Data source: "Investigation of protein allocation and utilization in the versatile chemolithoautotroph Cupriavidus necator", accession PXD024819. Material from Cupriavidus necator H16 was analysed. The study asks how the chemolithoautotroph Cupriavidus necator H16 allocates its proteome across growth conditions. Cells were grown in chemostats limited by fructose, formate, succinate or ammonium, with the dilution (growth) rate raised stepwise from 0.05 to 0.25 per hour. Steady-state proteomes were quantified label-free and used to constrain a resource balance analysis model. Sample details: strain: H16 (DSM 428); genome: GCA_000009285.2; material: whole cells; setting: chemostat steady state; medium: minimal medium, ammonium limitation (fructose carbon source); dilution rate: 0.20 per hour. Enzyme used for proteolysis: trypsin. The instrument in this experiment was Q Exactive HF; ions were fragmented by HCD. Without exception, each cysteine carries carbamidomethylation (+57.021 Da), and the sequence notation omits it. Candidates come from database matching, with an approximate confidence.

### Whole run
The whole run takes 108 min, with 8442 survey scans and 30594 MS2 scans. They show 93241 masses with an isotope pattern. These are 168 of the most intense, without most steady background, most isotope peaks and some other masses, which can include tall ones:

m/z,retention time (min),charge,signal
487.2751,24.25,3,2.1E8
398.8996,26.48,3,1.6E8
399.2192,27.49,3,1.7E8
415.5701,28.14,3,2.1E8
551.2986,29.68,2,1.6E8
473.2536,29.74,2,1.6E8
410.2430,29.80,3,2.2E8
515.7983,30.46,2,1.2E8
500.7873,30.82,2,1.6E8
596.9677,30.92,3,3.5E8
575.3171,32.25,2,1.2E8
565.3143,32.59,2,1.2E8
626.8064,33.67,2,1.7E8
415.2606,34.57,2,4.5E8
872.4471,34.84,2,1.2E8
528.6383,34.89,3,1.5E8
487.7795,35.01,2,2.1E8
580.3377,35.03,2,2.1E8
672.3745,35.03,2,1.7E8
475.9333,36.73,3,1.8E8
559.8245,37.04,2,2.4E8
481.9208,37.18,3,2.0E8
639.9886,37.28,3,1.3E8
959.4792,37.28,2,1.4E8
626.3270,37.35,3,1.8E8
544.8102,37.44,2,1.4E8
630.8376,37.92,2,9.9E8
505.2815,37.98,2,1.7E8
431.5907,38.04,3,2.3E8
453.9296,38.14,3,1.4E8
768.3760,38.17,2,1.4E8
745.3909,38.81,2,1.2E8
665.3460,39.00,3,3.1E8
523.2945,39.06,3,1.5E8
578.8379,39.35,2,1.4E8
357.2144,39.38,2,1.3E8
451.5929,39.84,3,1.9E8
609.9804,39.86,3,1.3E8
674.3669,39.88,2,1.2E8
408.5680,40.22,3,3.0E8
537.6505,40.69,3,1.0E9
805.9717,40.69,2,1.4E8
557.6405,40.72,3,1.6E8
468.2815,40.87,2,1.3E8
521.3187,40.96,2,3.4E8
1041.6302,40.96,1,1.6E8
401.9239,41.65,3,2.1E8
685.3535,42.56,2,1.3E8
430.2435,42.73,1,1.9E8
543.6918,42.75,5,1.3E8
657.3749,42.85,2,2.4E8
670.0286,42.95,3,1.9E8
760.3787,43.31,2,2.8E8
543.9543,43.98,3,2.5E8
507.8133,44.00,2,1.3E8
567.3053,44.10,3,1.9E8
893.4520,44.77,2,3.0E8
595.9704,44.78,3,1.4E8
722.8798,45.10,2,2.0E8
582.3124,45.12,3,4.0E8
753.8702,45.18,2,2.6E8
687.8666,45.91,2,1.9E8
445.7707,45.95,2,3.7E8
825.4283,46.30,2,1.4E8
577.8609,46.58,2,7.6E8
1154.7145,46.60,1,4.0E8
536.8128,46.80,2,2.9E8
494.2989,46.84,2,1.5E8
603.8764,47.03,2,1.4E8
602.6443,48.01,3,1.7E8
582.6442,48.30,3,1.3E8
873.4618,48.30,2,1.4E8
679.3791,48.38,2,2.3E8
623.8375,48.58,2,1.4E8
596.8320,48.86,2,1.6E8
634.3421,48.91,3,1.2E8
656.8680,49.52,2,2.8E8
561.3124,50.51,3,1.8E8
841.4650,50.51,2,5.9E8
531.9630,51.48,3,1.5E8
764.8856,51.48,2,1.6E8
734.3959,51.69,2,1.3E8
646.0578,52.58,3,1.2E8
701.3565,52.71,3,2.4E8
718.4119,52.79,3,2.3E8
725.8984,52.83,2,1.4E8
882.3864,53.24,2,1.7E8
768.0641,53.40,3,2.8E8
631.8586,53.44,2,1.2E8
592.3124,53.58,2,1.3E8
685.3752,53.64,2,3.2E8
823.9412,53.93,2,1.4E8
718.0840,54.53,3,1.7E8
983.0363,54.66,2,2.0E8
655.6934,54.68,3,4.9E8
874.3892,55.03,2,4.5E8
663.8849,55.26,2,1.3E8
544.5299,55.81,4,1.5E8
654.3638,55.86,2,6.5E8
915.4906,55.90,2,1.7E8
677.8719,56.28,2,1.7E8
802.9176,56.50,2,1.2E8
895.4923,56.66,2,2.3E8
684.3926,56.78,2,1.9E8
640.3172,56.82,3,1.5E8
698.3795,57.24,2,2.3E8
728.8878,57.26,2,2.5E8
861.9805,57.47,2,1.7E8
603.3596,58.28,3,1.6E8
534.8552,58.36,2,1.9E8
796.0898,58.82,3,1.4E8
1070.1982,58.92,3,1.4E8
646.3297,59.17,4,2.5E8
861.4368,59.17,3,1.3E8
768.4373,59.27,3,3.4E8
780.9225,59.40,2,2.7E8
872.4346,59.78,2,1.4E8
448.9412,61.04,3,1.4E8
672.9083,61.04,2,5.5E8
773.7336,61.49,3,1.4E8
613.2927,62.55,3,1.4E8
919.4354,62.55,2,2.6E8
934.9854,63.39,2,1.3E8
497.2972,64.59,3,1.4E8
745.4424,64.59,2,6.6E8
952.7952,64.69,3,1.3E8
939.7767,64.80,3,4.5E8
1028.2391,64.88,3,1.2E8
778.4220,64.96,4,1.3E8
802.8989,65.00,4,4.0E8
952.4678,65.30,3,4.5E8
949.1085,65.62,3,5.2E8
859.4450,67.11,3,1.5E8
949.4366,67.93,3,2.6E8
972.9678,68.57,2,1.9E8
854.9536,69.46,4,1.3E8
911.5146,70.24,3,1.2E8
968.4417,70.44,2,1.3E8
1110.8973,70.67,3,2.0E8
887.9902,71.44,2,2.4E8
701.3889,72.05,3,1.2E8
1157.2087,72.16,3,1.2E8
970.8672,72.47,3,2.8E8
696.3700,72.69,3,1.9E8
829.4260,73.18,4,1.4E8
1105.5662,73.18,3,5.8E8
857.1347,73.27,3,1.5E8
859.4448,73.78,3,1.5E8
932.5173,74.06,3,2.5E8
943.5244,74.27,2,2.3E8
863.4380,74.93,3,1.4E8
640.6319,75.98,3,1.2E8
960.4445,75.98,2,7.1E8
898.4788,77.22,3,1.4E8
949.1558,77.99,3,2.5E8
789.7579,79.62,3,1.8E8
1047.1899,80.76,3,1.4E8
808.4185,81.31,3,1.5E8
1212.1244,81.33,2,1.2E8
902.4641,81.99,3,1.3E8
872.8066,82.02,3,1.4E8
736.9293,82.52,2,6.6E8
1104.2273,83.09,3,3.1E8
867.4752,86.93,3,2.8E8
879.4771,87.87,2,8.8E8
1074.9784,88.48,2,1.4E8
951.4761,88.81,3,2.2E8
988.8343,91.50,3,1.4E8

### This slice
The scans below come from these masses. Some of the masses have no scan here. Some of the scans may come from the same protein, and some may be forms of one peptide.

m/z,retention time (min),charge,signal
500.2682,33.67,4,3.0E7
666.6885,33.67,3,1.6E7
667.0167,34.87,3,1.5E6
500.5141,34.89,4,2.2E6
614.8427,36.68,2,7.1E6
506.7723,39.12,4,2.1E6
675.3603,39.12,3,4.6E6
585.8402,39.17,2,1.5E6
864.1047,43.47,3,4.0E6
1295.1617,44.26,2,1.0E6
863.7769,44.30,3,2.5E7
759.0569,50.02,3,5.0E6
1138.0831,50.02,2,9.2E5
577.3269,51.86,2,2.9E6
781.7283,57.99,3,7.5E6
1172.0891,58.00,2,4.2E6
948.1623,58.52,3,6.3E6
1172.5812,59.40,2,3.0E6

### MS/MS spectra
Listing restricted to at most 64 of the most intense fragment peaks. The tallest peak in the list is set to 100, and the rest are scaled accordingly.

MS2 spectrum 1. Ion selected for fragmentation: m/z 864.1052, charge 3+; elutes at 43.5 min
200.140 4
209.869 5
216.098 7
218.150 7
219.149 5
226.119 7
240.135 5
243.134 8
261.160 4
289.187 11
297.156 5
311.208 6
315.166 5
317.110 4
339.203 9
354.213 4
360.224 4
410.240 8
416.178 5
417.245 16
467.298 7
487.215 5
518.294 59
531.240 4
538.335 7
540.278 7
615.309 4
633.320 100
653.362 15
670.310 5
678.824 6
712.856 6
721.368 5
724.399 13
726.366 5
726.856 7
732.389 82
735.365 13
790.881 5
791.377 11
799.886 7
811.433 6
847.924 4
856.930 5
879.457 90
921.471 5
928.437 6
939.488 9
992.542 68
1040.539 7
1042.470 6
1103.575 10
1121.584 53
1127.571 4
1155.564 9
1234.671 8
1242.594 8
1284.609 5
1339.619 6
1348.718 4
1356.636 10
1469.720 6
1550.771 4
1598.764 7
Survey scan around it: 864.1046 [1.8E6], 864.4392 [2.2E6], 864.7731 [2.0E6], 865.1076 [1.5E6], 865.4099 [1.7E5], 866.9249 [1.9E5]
Rank 1: GEKPGAIASQTSDNLELFVN(+0.98)TGAAAK, probability 99%
Source protein: ABC transporter substrate-binding protein (H16_A1399, Q0KBT6)
Fragment assignments:
m/z 200.140: y(2)-H2O
m/z 216.098: int SQ
m/z 218.150: y(2)
m/z 226.119: b(5)-H2O^2
m/z 243.134: int LE
m/z 261.160: int LF
m/z 289.187: y(3)
m/z 297.156: b(3)-H2O
m/z 315.166: b(3)
m/z 317.110: int SDN
m/z 339.203: int PGAI
m/z 354.213: int KPGA
m/z 360.224: y(4)
m/z 410.240: int PGAIA
m/z 417.245: y(5)
m/z 518.294: y(6)
m/z 540.278: b(6)
m/z 615.309: y(7)-H2O
m/z 633.320: y(7)
m/z 653.362: b(7)
m/z 670.310: b(14)-NH3^2
m/z 678.824: b(14)^2
m/z 724.399: b(8)
m/z 726.366: b(15)-H2O^2
m/z 726.856: b(15)-NH3^2
m/z 732.389: y(8)
m/z 735.365: b(15)^2
m/z 790.881: b(16)-H2O^2
m/z 791.377: b(16)-NH3^2
m/z 799.886: b(16)^2
m/z 811.433: b(9)
m/z 879.457: y(9)
m/z 921.471: b(10)-H2O
m/z 939.488: b(10)
m/z 992.542: y(10)
m/z 1040.539: b(11)
m/z 1103.575: y(11)-H2O
m/z 1121.584: y(11)
m/z 1127.571: b(12)
m/z 1234.671: y(12)
m/z 1242.594: b(13)
m/z 1339.619: b(14)-NH3
m/z 1348.718: y(13)
m/z 1356.636: b(14)
m/z 1469.720: b(15)
m/z 1550.771: y(15)
m/z 1598.764: b(16)

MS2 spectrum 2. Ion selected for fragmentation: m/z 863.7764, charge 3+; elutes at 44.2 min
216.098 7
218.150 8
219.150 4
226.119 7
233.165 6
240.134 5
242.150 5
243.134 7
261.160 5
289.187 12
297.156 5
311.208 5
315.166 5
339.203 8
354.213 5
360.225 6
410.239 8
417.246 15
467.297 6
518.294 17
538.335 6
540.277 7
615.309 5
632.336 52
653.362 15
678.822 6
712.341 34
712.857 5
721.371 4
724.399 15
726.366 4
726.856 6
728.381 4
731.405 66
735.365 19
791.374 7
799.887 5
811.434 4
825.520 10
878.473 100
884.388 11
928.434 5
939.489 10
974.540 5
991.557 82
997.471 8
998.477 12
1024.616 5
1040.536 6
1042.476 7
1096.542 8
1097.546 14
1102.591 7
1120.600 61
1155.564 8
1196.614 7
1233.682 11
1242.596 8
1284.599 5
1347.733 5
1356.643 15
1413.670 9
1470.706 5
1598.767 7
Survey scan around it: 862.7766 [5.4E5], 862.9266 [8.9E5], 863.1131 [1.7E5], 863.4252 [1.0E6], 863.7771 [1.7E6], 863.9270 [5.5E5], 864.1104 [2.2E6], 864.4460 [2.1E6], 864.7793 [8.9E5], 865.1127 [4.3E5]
Against scan 1, this peptide measures about 0.99 Da lighter. Shared peaks include scan 1's b(15)^2, b(16), b(16)^2, y(2), y(3), y(4), y(5) and y(6). Shifted by that mass: that scan's y(7) to 632.336, y(8) to 731.405, y(9) to 878.473, y(10) to 991.557, y(11) to 1120.600.
Rank 1: GEKPGAIASQTSDNLELFVNTGAAAK, probability 99%
Source protein: ABC transporter substrate-binding protein (H16_A1399, Q0KBT6)
Fragment assignments:
m/z 216.098: int SQ
m/z 218.150: y(2)
m/z 226.119: b(5)-H2O^2
m/z 233.165: int LF-CO
m/z 242.150: int GAI
m/z 243.134: int LE
m/z 261.160: int LF
m/z 289.187: y(3)
m/z 297.156: b(3)-H2O
m/z 315.166: b(3)
m/z 339.203: int PGAI
m/z 354.213: int KPGA
m/z 360.225: y(4)
m/z 410.239: int PGAIA
m/z 417.246: y(5)
m/z 518.294: y(6)
m/z 540.277: b(6)
m/z 615.309: y(7)-NH3
m/z 632.336: y(7)
m/z 653.362: b(7)
m/z 678.822: b(14)^2
m/z 724.399: b(8)
m/z 726.366: b(15)-H2O^2
m/z 726.856: b(15)-NH3^2
m/z 731.405: y(8)
m/z 735.365: b(15)^2
m/z 791.374: b(16)-NH3^2
m/z 799.887: b(16)^2
m/z 811.434: b(9)
m/z 878.473: y(9)
m/z 939.489: b(10)
m/z 974.540: y(10)-NH3
m/z 991.557: y(10)
m/z 1040.536: b(11)
m/z 1102.591: y(11)-H2O
m/z 1120.600: y(11)
m/z 1233.682: y(12)
m/z 1242.596: b(13)
m/z 1347.733: y(13)
m/z 1356.643: b(14)
m/z 1598.767: b(16)

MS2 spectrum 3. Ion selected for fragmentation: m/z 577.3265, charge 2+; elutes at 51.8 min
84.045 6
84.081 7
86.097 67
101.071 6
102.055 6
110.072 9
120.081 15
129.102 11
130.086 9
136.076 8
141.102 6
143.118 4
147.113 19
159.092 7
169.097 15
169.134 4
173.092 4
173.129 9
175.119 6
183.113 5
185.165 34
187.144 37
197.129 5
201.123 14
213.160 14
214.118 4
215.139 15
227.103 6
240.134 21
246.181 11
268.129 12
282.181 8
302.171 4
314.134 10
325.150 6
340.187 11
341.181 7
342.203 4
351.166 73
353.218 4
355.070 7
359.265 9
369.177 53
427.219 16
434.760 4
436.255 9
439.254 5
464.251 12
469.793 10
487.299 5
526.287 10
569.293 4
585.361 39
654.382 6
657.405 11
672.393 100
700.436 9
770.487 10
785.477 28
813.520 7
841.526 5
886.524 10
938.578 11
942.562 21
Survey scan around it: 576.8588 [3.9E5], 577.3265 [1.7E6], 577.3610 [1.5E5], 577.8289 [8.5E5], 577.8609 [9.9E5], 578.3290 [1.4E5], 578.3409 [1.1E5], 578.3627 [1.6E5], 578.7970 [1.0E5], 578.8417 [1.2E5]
Rank 1: (-17.03)-QGVTLSPELVK, probability 99%
Source protein: ABC transporter substrate-binding protein (H16_A1399, Q0KBT6)
Fragment assignments:
m/z 84.045: a(1)
m/z 84.081: K-NH3 immonium
m/z 86.097: L/I immonium
m/z 101.071: Q immonium
m/z 102.055: E immonium
m/z 129.102: y(1)-H2O
m/z 130.086: y(1)-NH3
m/z 147.113: y(1)
m/z 173.129: int VT-CO
m/z 183.113: int VT-H2O
m/z 185.165: int LV-CO
m/z 201.123: int VT
m/z 213.160: int LV
m/z 227.103: int PE
m/z 240.134: a(3)
m/z 246.181: y(2)
m/z 268.129: b(3)
m/z 302.171: int TLS
m/z 314.134: int SPE
m/z 340.187: int PEL
m/z 341.181: a(4)
m/z 342.203: int ELV
m/z 351.166: b(4)-H2O
m/z 359.265: y(3)
m/z 369.177: b(4)
m/z 427.219: int LSPE
m/z 434.760: y(8)-H2O^2
m/z 439.254: int PELV
m/z 464.251: b(5)-H2O
m/z 569.293: b(6)
m/z 585.361: y(5)
m/z 654.382: y(6)-H2O
m/z 672.393: y(6)
m/z 785.477: y(7)
m/z 886.524: y(8)
Probably mixed in: TLPALAVLAQR [z=2] - y(1) 175.119, b(2) 215.139, y(4) 487.299, y(6) 657.405, y(7) 770.487, y(8) 841.526, y(9) 938.578

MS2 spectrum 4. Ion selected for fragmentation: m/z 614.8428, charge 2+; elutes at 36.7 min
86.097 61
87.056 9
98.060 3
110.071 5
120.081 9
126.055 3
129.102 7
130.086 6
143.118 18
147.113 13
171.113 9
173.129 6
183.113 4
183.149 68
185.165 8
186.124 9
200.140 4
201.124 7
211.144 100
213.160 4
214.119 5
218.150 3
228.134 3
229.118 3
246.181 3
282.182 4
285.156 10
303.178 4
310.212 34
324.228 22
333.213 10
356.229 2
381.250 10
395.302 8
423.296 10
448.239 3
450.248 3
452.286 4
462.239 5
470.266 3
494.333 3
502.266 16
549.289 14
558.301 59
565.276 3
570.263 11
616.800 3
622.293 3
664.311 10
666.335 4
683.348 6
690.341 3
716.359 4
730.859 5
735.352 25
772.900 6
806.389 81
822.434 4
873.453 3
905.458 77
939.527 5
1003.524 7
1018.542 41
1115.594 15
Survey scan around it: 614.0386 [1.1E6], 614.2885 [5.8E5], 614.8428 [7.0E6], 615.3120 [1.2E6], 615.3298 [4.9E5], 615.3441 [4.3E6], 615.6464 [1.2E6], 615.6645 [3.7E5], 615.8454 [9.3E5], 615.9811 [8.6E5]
Rank 1: IPLVAADTDSVK, probability 99%
Source protein: ABC transporter substrate-binding protein (H16_A1399, Q0KBT6)
Fragment assignments:
m/z 86.097: L/I immonium
m/z 129.102: y(1)-H2O
m/z 130.086: y(1)-NH3
m/z 147.113: y(1)
m/z 183.149: a(2)
m/z 185.165: int LV-CO
m/z 211.144: b(2)
m/z 213.160: int LV
m/z 246.181: y(2)
m/z 310.212: int PLV
m/z 324.228: b(3)
m/z 333.213: y(3)
m/z 381.250: int PLVA
m/z 395.302: a(4)
m/z 423.296: b(4)
m/z 448.239: y(4)
m/z 452.286: int PLVAA
m/z 494.333: b(5)
m/z 549.289: y(5)
m/z 558.301: y(11)^2
m/z 664.311: y(6)
m/z 735.352: y(7)
m/z 806.389: y(8)
m/z 905.458: y(9)
m/z 1018.542: y(10)
m/z 1115.594: y(11)
Probably mixed in: GLNVEVNDPELVDM(+15.99)RK [z=3] - b(2) 171.113, b(3) 285.156, y(3) 450.248, y(4) 565.276, y(8) 1003.524

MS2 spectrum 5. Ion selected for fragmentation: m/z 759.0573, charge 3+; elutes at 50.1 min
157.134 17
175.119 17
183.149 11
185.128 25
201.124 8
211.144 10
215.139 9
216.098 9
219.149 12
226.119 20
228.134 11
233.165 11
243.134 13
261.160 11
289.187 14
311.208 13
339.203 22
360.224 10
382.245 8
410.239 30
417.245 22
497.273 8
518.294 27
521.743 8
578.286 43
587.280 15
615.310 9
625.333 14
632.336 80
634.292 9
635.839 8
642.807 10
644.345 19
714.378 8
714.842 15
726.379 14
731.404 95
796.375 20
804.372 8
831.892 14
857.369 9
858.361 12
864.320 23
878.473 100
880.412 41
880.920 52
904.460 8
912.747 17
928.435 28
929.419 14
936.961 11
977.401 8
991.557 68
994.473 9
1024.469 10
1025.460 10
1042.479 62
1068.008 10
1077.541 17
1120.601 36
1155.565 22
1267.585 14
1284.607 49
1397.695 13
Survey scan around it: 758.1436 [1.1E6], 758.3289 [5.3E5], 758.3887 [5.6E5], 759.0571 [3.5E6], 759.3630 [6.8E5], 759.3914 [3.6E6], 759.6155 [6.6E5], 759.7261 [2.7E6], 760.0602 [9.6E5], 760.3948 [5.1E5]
Compared with scan 2, this peptide measures about 314.16 Da lighter. Recurring here: that scan's y(4), y(5), y(6), y(7), y(8), y(9), y(10) and y(11). Shifted by that mass: that scan's b(6) to 226.119 (b(3) here), b(7) to 339.203 (b(4) here), b(8) to 410.239 (b(5) here), b(9) to 497.273 (b(6) here), b(10) to 625.333 (b(7) here).
Rank 1: PGAIASQTSDNLELFVNTGAAAK, probability 99%
Source protein: ABC transporter substrate-binding protein (H16_A1399, Q0KBT6)
Fragment assignments:
m/z 157.134: int AI-CO
m/z 185.128: int AI
m/z 201.124: y(2)-NH3
m/z 215.139: int LE-CO
m/z 216.098: int SQ
m/z 226.119: b(3)
m/z 228.134: int NL
m/z 233.165: int LF-CO
m/z 243.134: int LE
m/z 261.160: int LF
m/z 289.187: y(3)
m/z 311.208: a(4)
m/z 339.203: b(4)
m/z 360.224: y(4)
m/z 382.245: a(5)
m/z 410.239: b(5)
m/z 417.245: y(5)
m/z 497.273: b(6)
m/z 518.294: y(6)
m/z 615.310: y(7)-NH3
m/z 625.333: b(7)
m/z 632.336: y(7)
m/z 714.378: y(8)-NH3
m/z 726.379: b(8)
m/z 731.404: y(8)
m/z 878.473: y(9)
m/z 928.435: b(10)
m/z 991.557: y(10)
m/z 1024.469: b(11)-H2O
m/z 1025.460: b(11)-NH3
m/z 1042.479: b(11)
m/z 1120.601: y(11)
m/z 1155.565: b(12)
m/z 1267.585: b(13)-NH3
m/z 1284.607: b(13)
m/z 1397.695: b(14)

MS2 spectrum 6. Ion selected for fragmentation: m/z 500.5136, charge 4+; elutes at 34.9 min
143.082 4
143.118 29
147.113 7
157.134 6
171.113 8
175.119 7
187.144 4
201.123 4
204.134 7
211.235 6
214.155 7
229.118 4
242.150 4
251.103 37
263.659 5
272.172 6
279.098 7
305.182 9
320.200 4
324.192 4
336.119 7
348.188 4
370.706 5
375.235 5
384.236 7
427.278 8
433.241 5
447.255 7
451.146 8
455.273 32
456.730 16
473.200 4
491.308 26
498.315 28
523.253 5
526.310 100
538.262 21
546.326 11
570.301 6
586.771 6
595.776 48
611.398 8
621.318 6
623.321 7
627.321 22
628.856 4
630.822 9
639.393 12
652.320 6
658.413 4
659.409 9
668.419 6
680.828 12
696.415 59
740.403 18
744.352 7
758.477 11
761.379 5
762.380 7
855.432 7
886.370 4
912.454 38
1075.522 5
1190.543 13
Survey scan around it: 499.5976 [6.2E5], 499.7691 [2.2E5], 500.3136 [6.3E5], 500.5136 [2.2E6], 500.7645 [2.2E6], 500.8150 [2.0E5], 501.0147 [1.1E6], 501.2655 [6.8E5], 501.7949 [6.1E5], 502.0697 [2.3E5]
Rank 1: RGAVAALGIN(+0.98)YGDLGHQTGK, probability 99%
Source protein: ABC transporter substrate-binding protein (H16_A1399, Q0KBT6)
Fragment assignments:
m/z 143.082: int AA
m/z 143.118: int AV-CO
m/z 147.113: y(1)
m/z 171.113: int AV
m/z 201.123: int IN(+0.98)-CO
m/z 204.134: y(2)
m/z 229.118: int IN(+0.98)
m/z 242.150: int AVA
m/z 251.103: int N(+0.98)Y-CO
m/z 263.659: b(6)^2
m/z 279.098: int N(+0.98)Y
m/z 305.182: y(3)
m/z 320.200: b(7)^2
m/z 336.119: int N(+0.98)YG
m/z 370.706: y(7)^2
m/z 384.236: b(4)
m/z 427.278: a(5)
m/z 433.241: y(4)
m/z 451.146: int N(+0.98)YGD
m/z 455.273: b(5)
m/z 456.730: y(9)^2
m/z 498.315: a(6)
m/z 526.310: b(6)
m/z 538.262: y(10)^2
m/z 570.301: y(5)
m/z 586.771: y(11)-H2O^2
m/z 595.776: y(11)^2
m/z 611.398: a(7)
m/z 621.318: b(13)-H2O^2
m/z 627.321: y(6)
m/z 639.393: b(7)
m/z 652.320: y(12)^2
m/z 668.419: a(8)
m/z 680.828: y(13)^2
m/z 696.415: b(8)
m/z 740.403: y(7)
m/z 855.432: y(8)
m/z 912.454: y(9)
m/z 1075.522: y(10)
m/z 1190.543: y(11)

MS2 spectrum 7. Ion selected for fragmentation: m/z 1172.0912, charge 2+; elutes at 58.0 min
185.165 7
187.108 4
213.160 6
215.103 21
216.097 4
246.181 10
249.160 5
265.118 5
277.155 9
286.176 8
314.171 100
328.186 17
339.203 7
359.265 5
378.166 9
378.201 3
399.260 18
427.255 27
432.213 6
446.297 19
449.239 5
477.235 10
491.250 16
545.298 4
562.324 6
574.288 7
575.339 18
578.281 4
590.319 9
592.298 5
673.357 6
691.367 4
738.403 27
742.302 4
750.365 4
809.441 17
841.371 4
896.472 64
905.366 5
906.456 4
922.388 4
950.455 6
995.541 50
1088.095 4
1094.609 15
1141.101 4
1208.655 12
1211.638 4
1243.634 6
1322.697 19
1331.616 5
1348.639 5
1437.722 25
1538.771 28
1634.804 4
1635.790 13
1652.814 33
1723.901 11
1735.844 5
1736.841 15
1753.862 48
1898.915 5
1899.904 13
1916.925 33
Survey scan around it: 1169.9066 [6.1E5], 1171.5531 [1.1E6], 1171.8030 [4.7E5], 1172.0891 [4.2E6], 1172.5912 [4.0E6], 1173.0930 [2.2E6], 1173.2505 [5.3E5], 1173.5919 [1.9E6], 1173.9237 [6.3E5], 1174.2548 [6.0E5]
Rank 1: VDVIYTNTDNNVVSAYESLVK, probability 99%
Source protein: ABC transporter substrate-binding protein (H16_A1399, Q0KBT6)
Fragment assignments:
m/z 185.165: int VI-CO
m/z 187.108: a(2)
m/z 213.160: int VI
m/z 215.103: b(2)
m/z 216.097: int TN
m/z 246.181: y(2)
m/z 249.160: int IY-CO
m/z 265.118: int YT
m/z 277.155: int IY
m/z 286.176: a(3)
m/z 314.171: b(3)
m/z 328.186: int DVI
m/z 359.265: y(3)
m/z 378.201: int IYT
m/z 399.260: a(4)
m/z 427.255: b(4)
m/z 446.297: y(4)
m/z 491.250: int DVIY
m/z 562.324: a(5)
m/z 575.339: y(5)
m/z 590.319: b(5)
m/z 673.357: b(6)-H2O
m/z 691.367: b(6)
m/z 738.403: y(6)
m/z 809.441: y(7)
m/z 896.472: y(8)
m/z 906.456: b(8)
m/z 950.455: y(17)-NH3^2
m/z 995.541: y(9)
m/z 1094.609: y(10)
m/z 1208.655: y(11)
m/z 1322.697: y(12)
m/z 1331.616: b(12)-NH3
m/z 1348.639: b(12)
m/z 1437.722: y(13)
m/z 1538.771: y(14)
m/z 1634.804: y(15)-H2O
m/z 1635.790: y(15)-NH3
m/z 1652.814: y(15)
m/z 1735.844: y(16)-H2O
m/z 1736.841: y(16)-NH3
m/z 1753.862: y(16)
m/z 1898.915: y(17)-H2O
m/z 1899.904: y(17)-NH3
m/z 1916.925: y(17)

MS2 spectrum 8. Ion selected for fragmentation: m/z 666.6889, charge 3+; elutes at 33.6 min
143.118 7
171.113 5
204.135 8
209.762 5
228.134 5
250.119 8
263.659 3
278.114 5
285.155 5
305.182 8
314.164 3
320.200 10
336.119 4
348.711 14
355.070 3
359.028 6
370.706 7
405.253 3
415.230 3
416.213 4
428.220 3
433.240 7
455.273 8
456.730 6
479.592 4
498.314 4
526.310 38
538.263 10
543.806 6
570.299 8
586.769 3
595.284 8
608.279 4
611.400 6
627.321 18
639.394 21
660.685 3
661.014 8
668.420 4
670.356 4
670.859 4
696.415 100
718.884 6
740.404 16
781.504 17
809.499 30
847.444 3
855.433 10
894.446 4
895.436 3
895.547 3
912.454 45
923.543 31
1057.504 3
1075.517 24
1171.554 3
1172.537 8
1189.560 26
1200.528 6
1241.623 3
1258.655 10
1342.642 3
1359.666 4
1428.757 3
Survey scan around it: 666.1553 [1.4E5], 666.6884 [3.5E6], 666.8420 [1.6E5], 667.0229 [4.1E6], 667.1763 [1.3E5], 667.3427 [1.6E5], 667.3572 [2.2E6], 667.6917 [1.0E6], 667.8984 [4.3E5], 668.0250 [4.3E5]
Relative to scan 6, the neutral mass is about 0.98 Da lighter. The peaks in common include that scan's y(6), y(7), y(7)^2, y(8), y(9), y(9)^2, y(10) and y(10)^2. Moved by the same mass, divided by the ion's charge: scan 6's y(11) to 1189.560, y(11)^2 to 595.284.
Rank 1: RGAVAALGINYGDLGHQTGK, probability 99%
Source protein: ABC transporter substrate-binding protein (H16_A1399, Q0KBT6)
Fragment assignments:
m/z 143.118: int AV-CO
m/z 171.113: int AV
m/z 204.135: y(2)
m/z 228.134: int IN
m/z 250.119: int NY-CO
m/z 263.659: b(6)^2
m/z 278.114: int NY
m/z 285.155: int GIN
m/z 305.182: y(3)
m/z 314.164: y(6)^2
m/z 320.200: b(7)^2
m/z 336.119: int YGD
m/z 348.711: b(8)^2
m/z 370.706: y(7)^2
m/z 405.253: b(9)^2
m/z 415.230: y(4)-H2O
m/z 416.213: y(4)-NH3
m/z 428.220: y(8)^2
m/z 433.240: y(4)
m/z 455.273: b(5)
m/z 456.730: y(9)^2
m/z 498.314: a(6)
m/z 526.310: b(6)
m/z 538.263: y(10)^2
m/z 543.806: b(11)^2
m/z 570.299: y(5)
m/z 586.769: y(11)-NH3^2
m/z 595.284: y(11)^2
m/z 611.400: a(7)
m/z 627.321: y(6)
m/z 639.394: b(7)
m/z 660.685: precursor-H2O^3
m/z 661.014: precursor-NH3^3
m/z 668.420: a(8)
m/z 696.415: b(8)
m/z 740.404: y(7)
m/z 781.504: a(9)
m/z 809.499: b(9)
m/z 847.444: b(17)^2
m/z 855.433: y(8)
m/z 894.446: y(9)-H2O
m/z 895.547: a(10)
m/z 912.454: y(9)
m/z 923.543: b(10)
m/z 1057.504: y(10)-H2O
m/z 1075.517: y(10)
m/z 1171.554: y(11)-H2O
m/z 1172.537: y(11)-NH3
m/z 1189.560: y(11)
m/z 1241.623: b(13)-NH3
m/z 1258.655: b(13)
m/z 1342.642: y(13)-NH3
m/z 1359.666: y(13)
m/z 1428.757: b(15)

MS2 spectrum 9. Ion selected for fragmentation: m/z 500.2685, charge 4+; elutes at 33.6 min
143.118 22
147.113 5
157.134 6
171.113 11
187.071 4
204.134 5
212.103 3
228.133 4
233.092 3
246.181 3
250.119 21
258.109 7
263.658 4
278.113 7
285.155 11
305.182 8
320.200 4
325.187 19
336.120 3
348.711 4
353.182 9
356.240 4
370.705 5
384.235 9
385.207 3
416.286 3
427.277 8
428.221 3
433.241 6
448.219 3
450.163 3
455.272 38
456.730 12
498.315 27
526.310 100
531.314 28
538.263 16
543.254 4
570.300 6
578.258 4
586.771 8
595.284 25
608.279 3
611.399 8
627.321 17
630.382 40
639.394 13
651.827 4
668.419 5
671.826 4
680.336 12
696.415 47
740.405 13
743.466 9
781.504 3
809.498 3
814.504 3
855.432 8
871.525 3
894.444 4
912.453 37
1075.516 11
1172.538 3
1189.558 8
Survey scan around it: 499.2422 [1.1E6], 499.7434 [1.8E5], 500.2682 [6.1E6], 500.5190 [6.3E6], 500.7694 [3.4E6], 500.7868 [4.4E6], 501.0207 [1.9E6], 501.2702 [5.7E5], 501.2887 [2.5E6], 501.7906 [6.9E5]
The same neutral mass as scan 8, at another charge and at about the same time. Shared peaks include scan 8's y(8), y(8)^2, y(9), y(9)^2, y(10), y(10)^2, y(11) and y(11)^2.
Rank 1: RGAVAALGINYGDLGHQTGK, probability 99%
Source protein: ABC transporter substrate-binding protein (H16_A1399, Q0KBT6)
Fragment assignments:
m/z 143.118: int AV-CO
m/z 147.113: y(1)
m/z 171.113: int AV
m/z 204.134: y(2)
m/z 228.133: int IN
m/z 250.119: int NY-CO
m/z 263.658: b(6)^2
m/z 278.113: int NY
m/z 285.155: int GIN
m/z 305.182: y(3)
m/z 320.200: b(7)^2
m/z 336.120: int YGD
m/z 348.711: b(8)^2
m/z 356.240: a(4)
m/z 370.705: y(7)^2
m/z 384.235: b(4)
m/z 427.277: a(5)
m/z 428.221: y(8)^2
m/z 433.241: y(4)
m/z 448.219: y(9)-NH3^2
m/z 450.163: int NYGD
m/z 455.272: b(5)
m/z 456.730: y(9)^2
m/z 498.315: a(6)
m/z 526.310: b(6)
m/z 538.263: y(10)^2
m/z 570.300: y(5)
m/z 586.771: y(11)-NH3^2
m/z 595.284: y(11)^2
m/z 611.399: a(7)
m/z 627.321: y(6)
m/z 639.394: b(7)
m/z 651.827: y(12)^2
m/z 668.419: a(8)
m/z 671.826: y(13)-NH3^2
m/z 680.336: y(13)^2
m/z 696.415: b(8)
m/z 740.405: y(7)
m/z 781.504: a(9)
m/z 809.498: b(9)
m/z 855.432: y(8)
m/z 894.444: y(9)-H2O
m/z 912.453: y(9)
m/z 1075.516: y(10)
m/z 1172.538: y(11)-NH3
m/z 1189.558: y(11)

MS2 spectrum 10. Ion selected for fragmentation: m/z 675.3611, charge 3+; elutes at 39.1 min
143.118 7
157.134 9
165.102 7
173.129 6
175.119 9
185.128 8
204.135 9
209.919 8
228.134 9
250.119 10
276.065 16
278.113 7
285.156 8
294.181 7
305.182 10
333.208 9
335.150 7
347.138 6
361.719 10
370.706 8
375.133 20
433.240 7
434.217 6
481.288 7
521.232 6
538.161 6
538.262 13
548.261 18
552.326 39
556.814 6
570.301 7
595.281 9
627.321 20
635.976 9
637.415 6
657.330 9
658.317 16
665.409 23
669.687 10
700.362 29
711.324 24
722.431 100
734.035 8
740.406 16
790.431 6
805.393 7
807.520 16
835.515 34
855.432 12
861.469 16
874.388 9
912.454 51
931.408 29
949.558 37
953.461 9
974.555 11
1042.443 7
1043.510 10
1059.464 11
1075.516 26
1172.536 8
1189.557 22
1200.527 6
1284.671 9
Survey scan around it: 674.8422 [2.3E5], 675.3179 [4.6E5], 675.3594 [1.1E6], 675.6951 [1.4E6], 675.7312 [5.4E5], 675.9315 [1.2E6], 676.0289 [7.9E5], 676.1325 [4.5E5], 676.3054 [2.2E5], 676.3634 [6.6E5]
Against scan 9, this peptide measures about 26.02 Da heavier. Recurring here: scan 9's y(7), y(7)^2, y(8), y(9), y(10), y(10)^2, y(11) and y(11)^2. Shifted by that mass, divided by the ion's charge: scan 9's b(5) to 481.288, b(6) to 552.326, b(7) to 665.409, b(7)^2 to 333.208, b(8) to 722.431.
Rank 1: (+26.02)-RGAVAALGINYGDLGHQTGK, probability 55%
Source protein: ABC transporter substrate-binding protein (H16_A1399, Q0KBT6), if the peptide is right
Fragment assignments:
m/z 157.134: int AL-CO
m/z 185.128: int AL
m/z 204.135: y(2)
m/z 228.134: int IN
m/z 250.119: int NY-CO
m/z 278.113: int NY
m/z 285.156: int GIN
m/z 305.182: y(3)
m/z 333.208: b(7)^2
m/z 361.719: b(8)^2
m/z 370.706: y(7)^2
m/z 433.240: y(4)
m/z 481.288: b(5)
m/z 538.262: y(10)^2
m/z 552.326: b(6)
m/z 556.814: b(11)^2
m/z 570.301: y(5)
m/z 595.281: y(11)^2
m/z 627.321: y(6)
m/z 637.415: a(7)
m/z 665.409: b(7)
m/z 669.687: precursor-NH3^3
m/z 722.431: b(8)
m/z 740.406: y(7)
m/z 807.520: a(9)
m/z 835.515: b(9)
m/z 855.432: y(8)
m/z 912.454: y(9)
m/z 949.558: b(10)
m/z 1075.516: y(10)
m/z 1172.536: y(11)-NH3
m/z 1189.557: y(11)
m/z 1284.671: b(13)

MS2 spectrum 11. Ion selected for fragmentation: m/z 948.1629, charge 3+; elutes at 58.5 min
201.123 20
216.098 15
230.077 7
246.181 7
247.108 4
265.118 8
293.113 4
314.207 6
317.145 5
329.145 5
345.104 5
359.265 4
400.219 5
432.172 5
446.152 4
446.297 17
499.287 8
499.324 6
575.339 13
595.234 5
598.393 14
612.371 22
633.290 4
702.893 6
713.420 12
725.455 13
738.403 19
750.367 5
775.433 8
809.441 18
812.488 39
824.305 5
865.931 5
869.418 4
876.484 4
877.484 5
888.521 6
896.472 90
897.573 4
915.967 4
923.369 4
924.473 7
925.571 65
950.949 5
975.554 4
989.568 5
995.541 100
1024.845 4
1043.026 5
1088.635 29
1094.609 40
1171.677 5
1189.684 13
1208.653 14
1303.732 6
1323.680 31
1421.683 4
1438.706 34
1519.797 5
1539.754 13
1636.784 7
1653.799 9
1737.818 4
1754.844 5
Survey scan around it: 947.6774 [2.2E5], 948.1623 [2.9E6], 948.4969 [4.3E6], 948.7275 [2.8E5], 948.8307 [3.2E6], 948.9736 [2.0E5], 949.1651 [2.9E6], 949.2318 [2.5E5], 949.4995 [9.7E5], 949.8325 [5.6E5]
Relative to scan 7, this peptide measures about 499.30 Da heavier. Shared peaks include scan 7's y(4), y(5), y(6), y(7), y(8), y(9), y(10) and y(11).
Rank 1: SLIGKVDVIYTNTDN(+0.98)NVVSAYESLVK, probability 90% or SLIGKVDVIYTNTDNN(+0.98)VVSAYESLVK, probability 10%
Source protein: ABC transporter substrate-binding protein (H16_A1399, Q0KBT6)
Fragment assignments, assuming the first:
m/z 201.123: b(2)
m/z 216.098: int TN
m/z 230.077: int N(+0.98)N
m/z 246.181: y(2)
m/z 247.108: int YT-H2O
m/z 265.118: int YT
m/z 293.113: int YE
m/z 314.207: b(3)
m/z 317.145: int TNT
m/z 329.145: int N(+0.98)NV
m/z 345.104: int DN(+0.98)N
m/z 359.265: y(3)
m/z 400.219: int GKVD
m/z 432.172: int TNTD
m/z 446.152: int NTDN(+0.98)
m/z 446.297: y(4)
m/z 499.324: b(5)
m/z 575.339: y(5)
m/z 598.393: b(6)
m/z 702.893: b(13)^2
m/z 713.420: b(7)
m/z 738.403: y(6)
m/z 809.441: y(7)
m/z 812.488: b(8)
m/z 865.931: b(16)-H2O^2
m/z 869.418: y(16)-NH3^2
m/z 896.472: y(8)
m/z 897.573: a(9)
m/z 915.967: b(17)-NH3^2
m/z 924.473: b(17)^2
m/z 925.571: b(9)
m/z 950.949: y(17)-NH3^2
m/z 995.541: y(9)
m/z 1088.635: b(10)
m/z 1094.609: y(10)
m/z 1171.677: b(11)-H2O
m/z 1189.684: b(11)
m/z 1208.653: y(11)
m/z 1303.732: b(12)
m/z 1323.680: y(12)
m/z 1421.683: y(13)-NH3
m/z 1438.706: y(13)
m/z 1519.797: b(14)
m/z 1539.754: y(14)
m/z 1636.784: y(15)-NH3
m/z 1653.799: y(15)
m/z 1737.818: y(16)-NH3
m/z 1754.844: y(16)

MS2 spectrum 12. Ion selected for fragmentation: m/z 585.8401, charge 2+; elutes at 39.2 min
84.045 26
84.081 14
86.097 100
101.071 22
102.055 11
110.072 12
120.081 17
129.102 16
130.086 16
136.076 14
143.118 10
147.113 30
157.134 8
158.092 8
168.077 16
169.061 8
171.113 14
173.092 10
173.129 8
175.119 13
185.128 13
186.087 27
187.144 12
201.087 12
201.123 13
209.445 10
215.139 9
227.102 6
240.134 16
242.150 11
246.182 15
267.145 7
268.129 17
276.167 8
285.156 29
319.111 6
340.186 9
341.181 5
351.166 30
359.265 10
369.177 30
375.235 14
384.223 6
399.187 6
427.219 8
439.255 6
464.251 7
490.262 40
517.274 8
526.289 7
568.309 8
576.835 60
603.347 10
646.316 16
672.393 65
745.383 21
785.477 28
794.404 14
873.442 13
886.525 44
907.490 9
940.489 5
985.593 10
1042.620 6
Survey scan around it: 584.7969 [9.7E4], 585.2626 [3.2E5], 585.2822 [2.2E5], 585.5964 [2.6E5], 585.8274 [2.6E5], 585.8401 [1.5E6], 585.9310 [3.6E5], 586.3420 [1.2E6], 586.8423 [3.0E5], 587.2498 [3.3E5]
Relative to scan 3, the neutral mass is about 17.03 Da heavier. Recurring here: that scan's y(1), y(2), y(3), y(6), y(7) and y(8). Moved by the same mass: that scan's b(3) to 285.156.
Rank 1: QGVTLSPELVK, probability 99%
Source protein: ABC transporter substrate-binding protein (H16_A1399, Q0KBT6)
Fragment assignments:
m/z 84.045: E-H2O immonium
m/z 84.081: K-NH3 immonium
m/z 86.097: L/I immonium
m/z 101.071: a(1)
m/z 102.055: E immonium
m/z 129.102: y(1)-H2O
m/z 130.086: y(1)-NH3
m/z 147.113: y(1)
m/z 158.092: a(2)
m/z 168.077: b(2)-H2O
m/z 169.061: b(2)-NH3
m/z 173.129: int VT-CO
m/z 186.087: b(2)
m/z 187.144: int TL-CO
m/z 201.123: int VT
m/z 215.139: int TL
m/z 227.102: int PE
m/z 246.182: y(2)
m/z 267.145: b(3)-H2O
m/z 268.129: b(3)-NH3
m/z 285.156: b(3)
m/z 340.186: int PEL
m/z 359.265: y(3)
m/z 369.177: b(4)-NH3
m/z 427.219: int LSPE
m/z 439.255: int PELV
m/z 568.309: b(6)-H2O
m/z 576.835: precursor-H2O^2
m/z 672.393: y(6)
m/z 785.477: y(7)
m/z 794.404: b(8)-H2O
m/z 886.525: y(8)
m/z 907.490: b(9)-H2O
m/z 985.593: y(9)
m/z 1042.620: y(10)

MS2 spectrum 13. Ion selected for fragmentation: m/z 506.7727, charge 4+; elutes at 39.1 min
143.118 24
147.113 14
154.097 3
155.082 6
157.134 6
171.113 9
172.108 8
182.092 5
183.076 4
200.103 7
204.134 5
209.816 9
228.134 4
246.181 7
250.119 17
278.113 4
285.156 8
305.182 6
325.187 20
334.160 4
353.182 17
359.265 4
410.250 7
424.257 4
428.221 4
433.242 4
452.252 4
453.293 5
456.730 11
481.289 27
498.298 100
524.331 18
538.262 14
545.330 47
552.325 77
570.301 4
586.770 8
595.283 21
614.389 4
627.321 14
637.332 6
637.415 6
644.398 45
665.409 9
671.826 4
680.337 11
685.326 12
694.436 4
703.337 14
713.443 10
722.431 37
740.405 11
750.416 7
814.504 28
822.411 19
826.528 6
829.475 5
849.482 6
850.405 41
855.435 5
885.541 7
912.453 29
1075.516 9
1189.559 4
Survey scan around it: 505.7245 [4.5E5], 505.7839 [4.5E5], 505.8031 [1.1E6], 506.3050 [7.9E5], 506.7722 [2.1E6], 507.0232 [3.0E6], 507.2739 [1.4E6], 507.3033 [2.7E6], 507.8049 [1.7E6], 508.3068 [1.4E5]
Compared with scan 9, the neutral mass is about 26.02 Da heavier. The peaks in common include that scan's y(8)^2, y(9), y(9)^2, y(10), y(10)^2, y(11), y(11)^2 and y(13)^2. Shifted by that mass: scan 9's b(4) to 410.250, b(5) to 481.289, b(6) to 552.325, b(7) to 665.409, b(8) to 722.431.
Rank 1: (+26.02)-RGAVAALGINYGDLGHQTGK, probability 80%
Source protein: ABC transporter substrate-binding protein (H16_A1399, Q0KBT6), if the peptide is right
Fragment assignments:
m/z 147.113: y(1)
m/z 204.134: y(2)
m/z 228.134: int GAV
m/z 285.156: int GIN
m/z 305.182: y(3)
m/z 410.250: b(4)
m/z 428.221: y(8)^2
m/z 433.242: y(4)
m/z 453.293: a(5)
m/z 456.730: y(9)^2
m/z 481.289: b(5)
m/z 524.331: a(6)
m/z 538.262: y(10)^2
m/z 552.325: b(6)
m/z 570.301: y(5)
m/z 586.770: y(11)-NH3^2
m/z 595.283: y(11)^2
m/z 627.321: y(6)
m/z 637.415: a(7)
m/z 665.409: b(7)
m/z 671.826: y(13)-NH3^2
m/z 680.337: y(13)^2
m/z 694.436: a(8)
m/z 722.431: b(8)
m/z 740.405: y(7)
m/z 855.435: y(8)
m/z 912.453: y(9)
m/z 1075.516: y(10)
m/z 1189.559: y(11)

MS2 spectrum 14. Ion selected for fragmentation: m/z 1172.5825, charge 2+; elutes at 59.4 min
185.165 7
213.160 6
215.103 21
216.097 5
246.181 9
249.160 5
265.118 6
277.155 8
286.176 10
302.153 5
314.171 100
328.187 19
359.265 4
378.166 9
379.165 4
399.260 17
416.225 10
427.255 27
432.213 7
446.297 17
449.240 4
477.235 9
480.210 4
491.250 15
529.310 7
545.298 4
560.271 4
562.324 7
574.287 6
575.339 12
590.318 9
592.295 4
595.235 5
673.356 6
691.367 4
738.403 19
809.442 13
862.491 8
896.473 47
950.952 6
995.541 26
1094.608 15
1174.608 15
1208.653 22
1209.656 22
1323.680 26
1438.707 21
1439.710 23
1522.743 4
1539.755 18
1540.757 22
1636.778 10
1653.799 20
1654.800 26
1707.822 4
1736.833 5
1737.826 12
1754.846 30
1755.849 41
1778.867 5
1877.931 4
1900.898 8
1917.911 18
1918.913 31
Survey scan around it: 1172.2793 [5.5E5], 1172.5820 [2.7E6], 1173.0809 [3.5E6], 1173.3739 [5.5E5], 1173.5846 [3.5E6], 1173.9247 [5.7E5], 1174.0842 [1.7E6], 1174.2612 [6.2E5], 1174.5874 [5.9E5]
Against scan 7, the neutral mass is about 0.98 Da heavier. Recurring here: scan 7's y(4), y(5), y(6), y(7), y(8), y(9), y(10) and y(11). Moved by the same mass: scan 7's y(12) to 1323.680, y(13) to 1438.707, y(14) to 1539.755, y(15) to 1653.799, y(16) to 1754.846.
Rank 1: VDVIYTNTDN(+0.98)NVVSAYESLVK, probability 80% or VDVIYTNTDNN(+0.98)VVSAYESLVK, probability 20%
Source protein: ABC transporter substrate-binding protein (H16_A1399, Q0KBT6)
Fragment assignments, assuming the first:
m/z 185.165: int VI-CO
m/z 213.160: int VI
m/z 215.103: b(2)
m/z 216.097: int TN
m/z 246.181: y(2)
m/z 249.160: int IY-CO
m/z 265.118: int YT
m/z 277.155: int IY
m/z 286.176: a(3)
m/z 314.171: b(3)
m/z 328.187: int DVI
m/z 359.265: y(3)
m/z 379.165: int YTN
m/z 399.260: a(4)
m/z 427.255: b(4)
m/z 446.297: y(4)
m/z 480.210: int YTNT
m/z 491.250: int DVIY
m/z 562.324: a(5)
m/z 575.339: y(5)
m/z 590.318: b(5)
m/z 673.356: b(6)-H2O
m/z 691.367: b(6)
m/z 738.403: y(6)
m/z 809.442: y(7)
m/z 896.473: y(8)
m/z 950.952: y(17)-NH3^2
m/z 995.541: y(9)
m/z 1094.608: y(10)
m/z 1208.653: y(11)
m/z 1209.656: y(11) isotope
m/z 1323.680: y(12)
m/z 1438.707: y(13)
m/z 1439.710: y(13) isotope
m/z 1539.755: y(14)
m/z 1540.757: y(14) isotope
m/z 1636.778: y(15)-NH3
m/z 1653.799: y(15)
m/z 1654.800: y(15) isotope
m/z 1736.833: y(16)-H2O
m/z 1737.826: y(16)-NH3
m/z 1754.846: y(16)
m/z 1755.849: y(16) isotope
m/z 1900.898: y(17)-NH3
m/z 1917.911: y(17)
m/z 1918.913: y(17) isotope

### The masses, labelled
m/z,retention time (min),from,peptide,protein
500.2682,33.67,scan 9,RGAVAALGINYGDLGHQTGK,ABC transporter substrate-binding protein (Q0KBT6)
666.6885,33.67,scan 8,RGAVAALGINYGDLGHQTGK,ABC transporter substrate-binding protein (Q0KBT6)
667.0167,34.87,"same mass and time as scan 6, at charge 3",RGAVAALGIN(+0.98)YGDLGHQTGK,ABC transporter substrate-binding protein (Q0KBT6)
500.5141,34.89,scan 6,RGAVAALGIN(+0.98)YGDLGHQTGK,ABC transporter substrate-binding protein (Q0KBT6)
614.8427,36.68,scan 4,IPLVAADTDSVK,ABC transporter substrate-binding protein (Q0KBT6)
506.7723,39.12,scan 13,(+26.02)-RGAVAALGINYGDLGHQTGK (uncertain),"ABC transporter substrate-binding protein (Q0KBT6), if the peptide is right"
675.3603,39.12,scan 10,(+26.02)-RGAVAALGINYGDLGHQTGK (uncertain),"ABC transporter substrate-binding protein (Q0KBT6), if the peptide is right"
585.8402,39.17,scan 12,QGVTLSPELVK,ABC transporter substrate-binding protein (Q0KBT6)
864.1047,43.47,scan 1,GEKPGAIASQTSDNLELFVN(+0.98)TGAAAK,ABC transporter substrate-binding protein (Q0KBT6)
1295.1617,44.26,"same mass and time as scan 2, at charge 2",GEKPGAIASQTSDNLELFVNTGAAAK,ABC transporter substrate-binding protein (Q0KBT6)
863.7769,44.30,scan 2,GEKPGAIASQTSDNLELFVNTGAAAK,ABC transporter substrate-binding protein (Q0KBT6)
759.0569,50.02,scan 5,PGAIASQTSDNLELFVNTGAAAK,ABC transporter substrate-binding protein (Q0KBT6)
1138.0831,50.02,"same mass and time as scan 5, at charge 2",PGAIASQTSDNLELFVNTGAAAK,ABC transporter substrate-binding protein (Q0KBT6)
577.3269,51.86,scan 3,(-17.03)-QGVTLSPELVK,ABC transporter substrate-binding protein (Q0KBT6)
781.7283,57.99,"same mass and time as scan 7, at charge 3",VDVIYTNTDNNVVSAYESLVK,ABC transporter substrate-binding protein (Q0KBT6)
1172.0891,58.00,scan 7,VDVIYTNTDNNVVSAYESLVK,ABC transporter substrate-binding protein (Q0KBT6)
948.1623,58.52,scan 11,SLIGKVDVIYTNTDN(+0.98)NVVSAYESLVK (site uncertain),ABC transporter substrate-binding protein (Q0KBT6)
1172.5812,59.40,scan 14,VDVIYTNTDN(+0.98)NVVSAYESLVK (site uncertain),ABC transporter substrate-binding protein (Q0KBT6)

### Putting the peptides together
- Scans 1, 2, 3, 4, 5, 6, 7, 8, 9, 11, 12 and 14: 7 peptides of ABC transporter substrate-binding protein (H16_A1399, Q0KBT6). These scans cover residues 211-236, 243-274 and 282-318 of its 325 residues. Scans 10 and 13 may belong here too.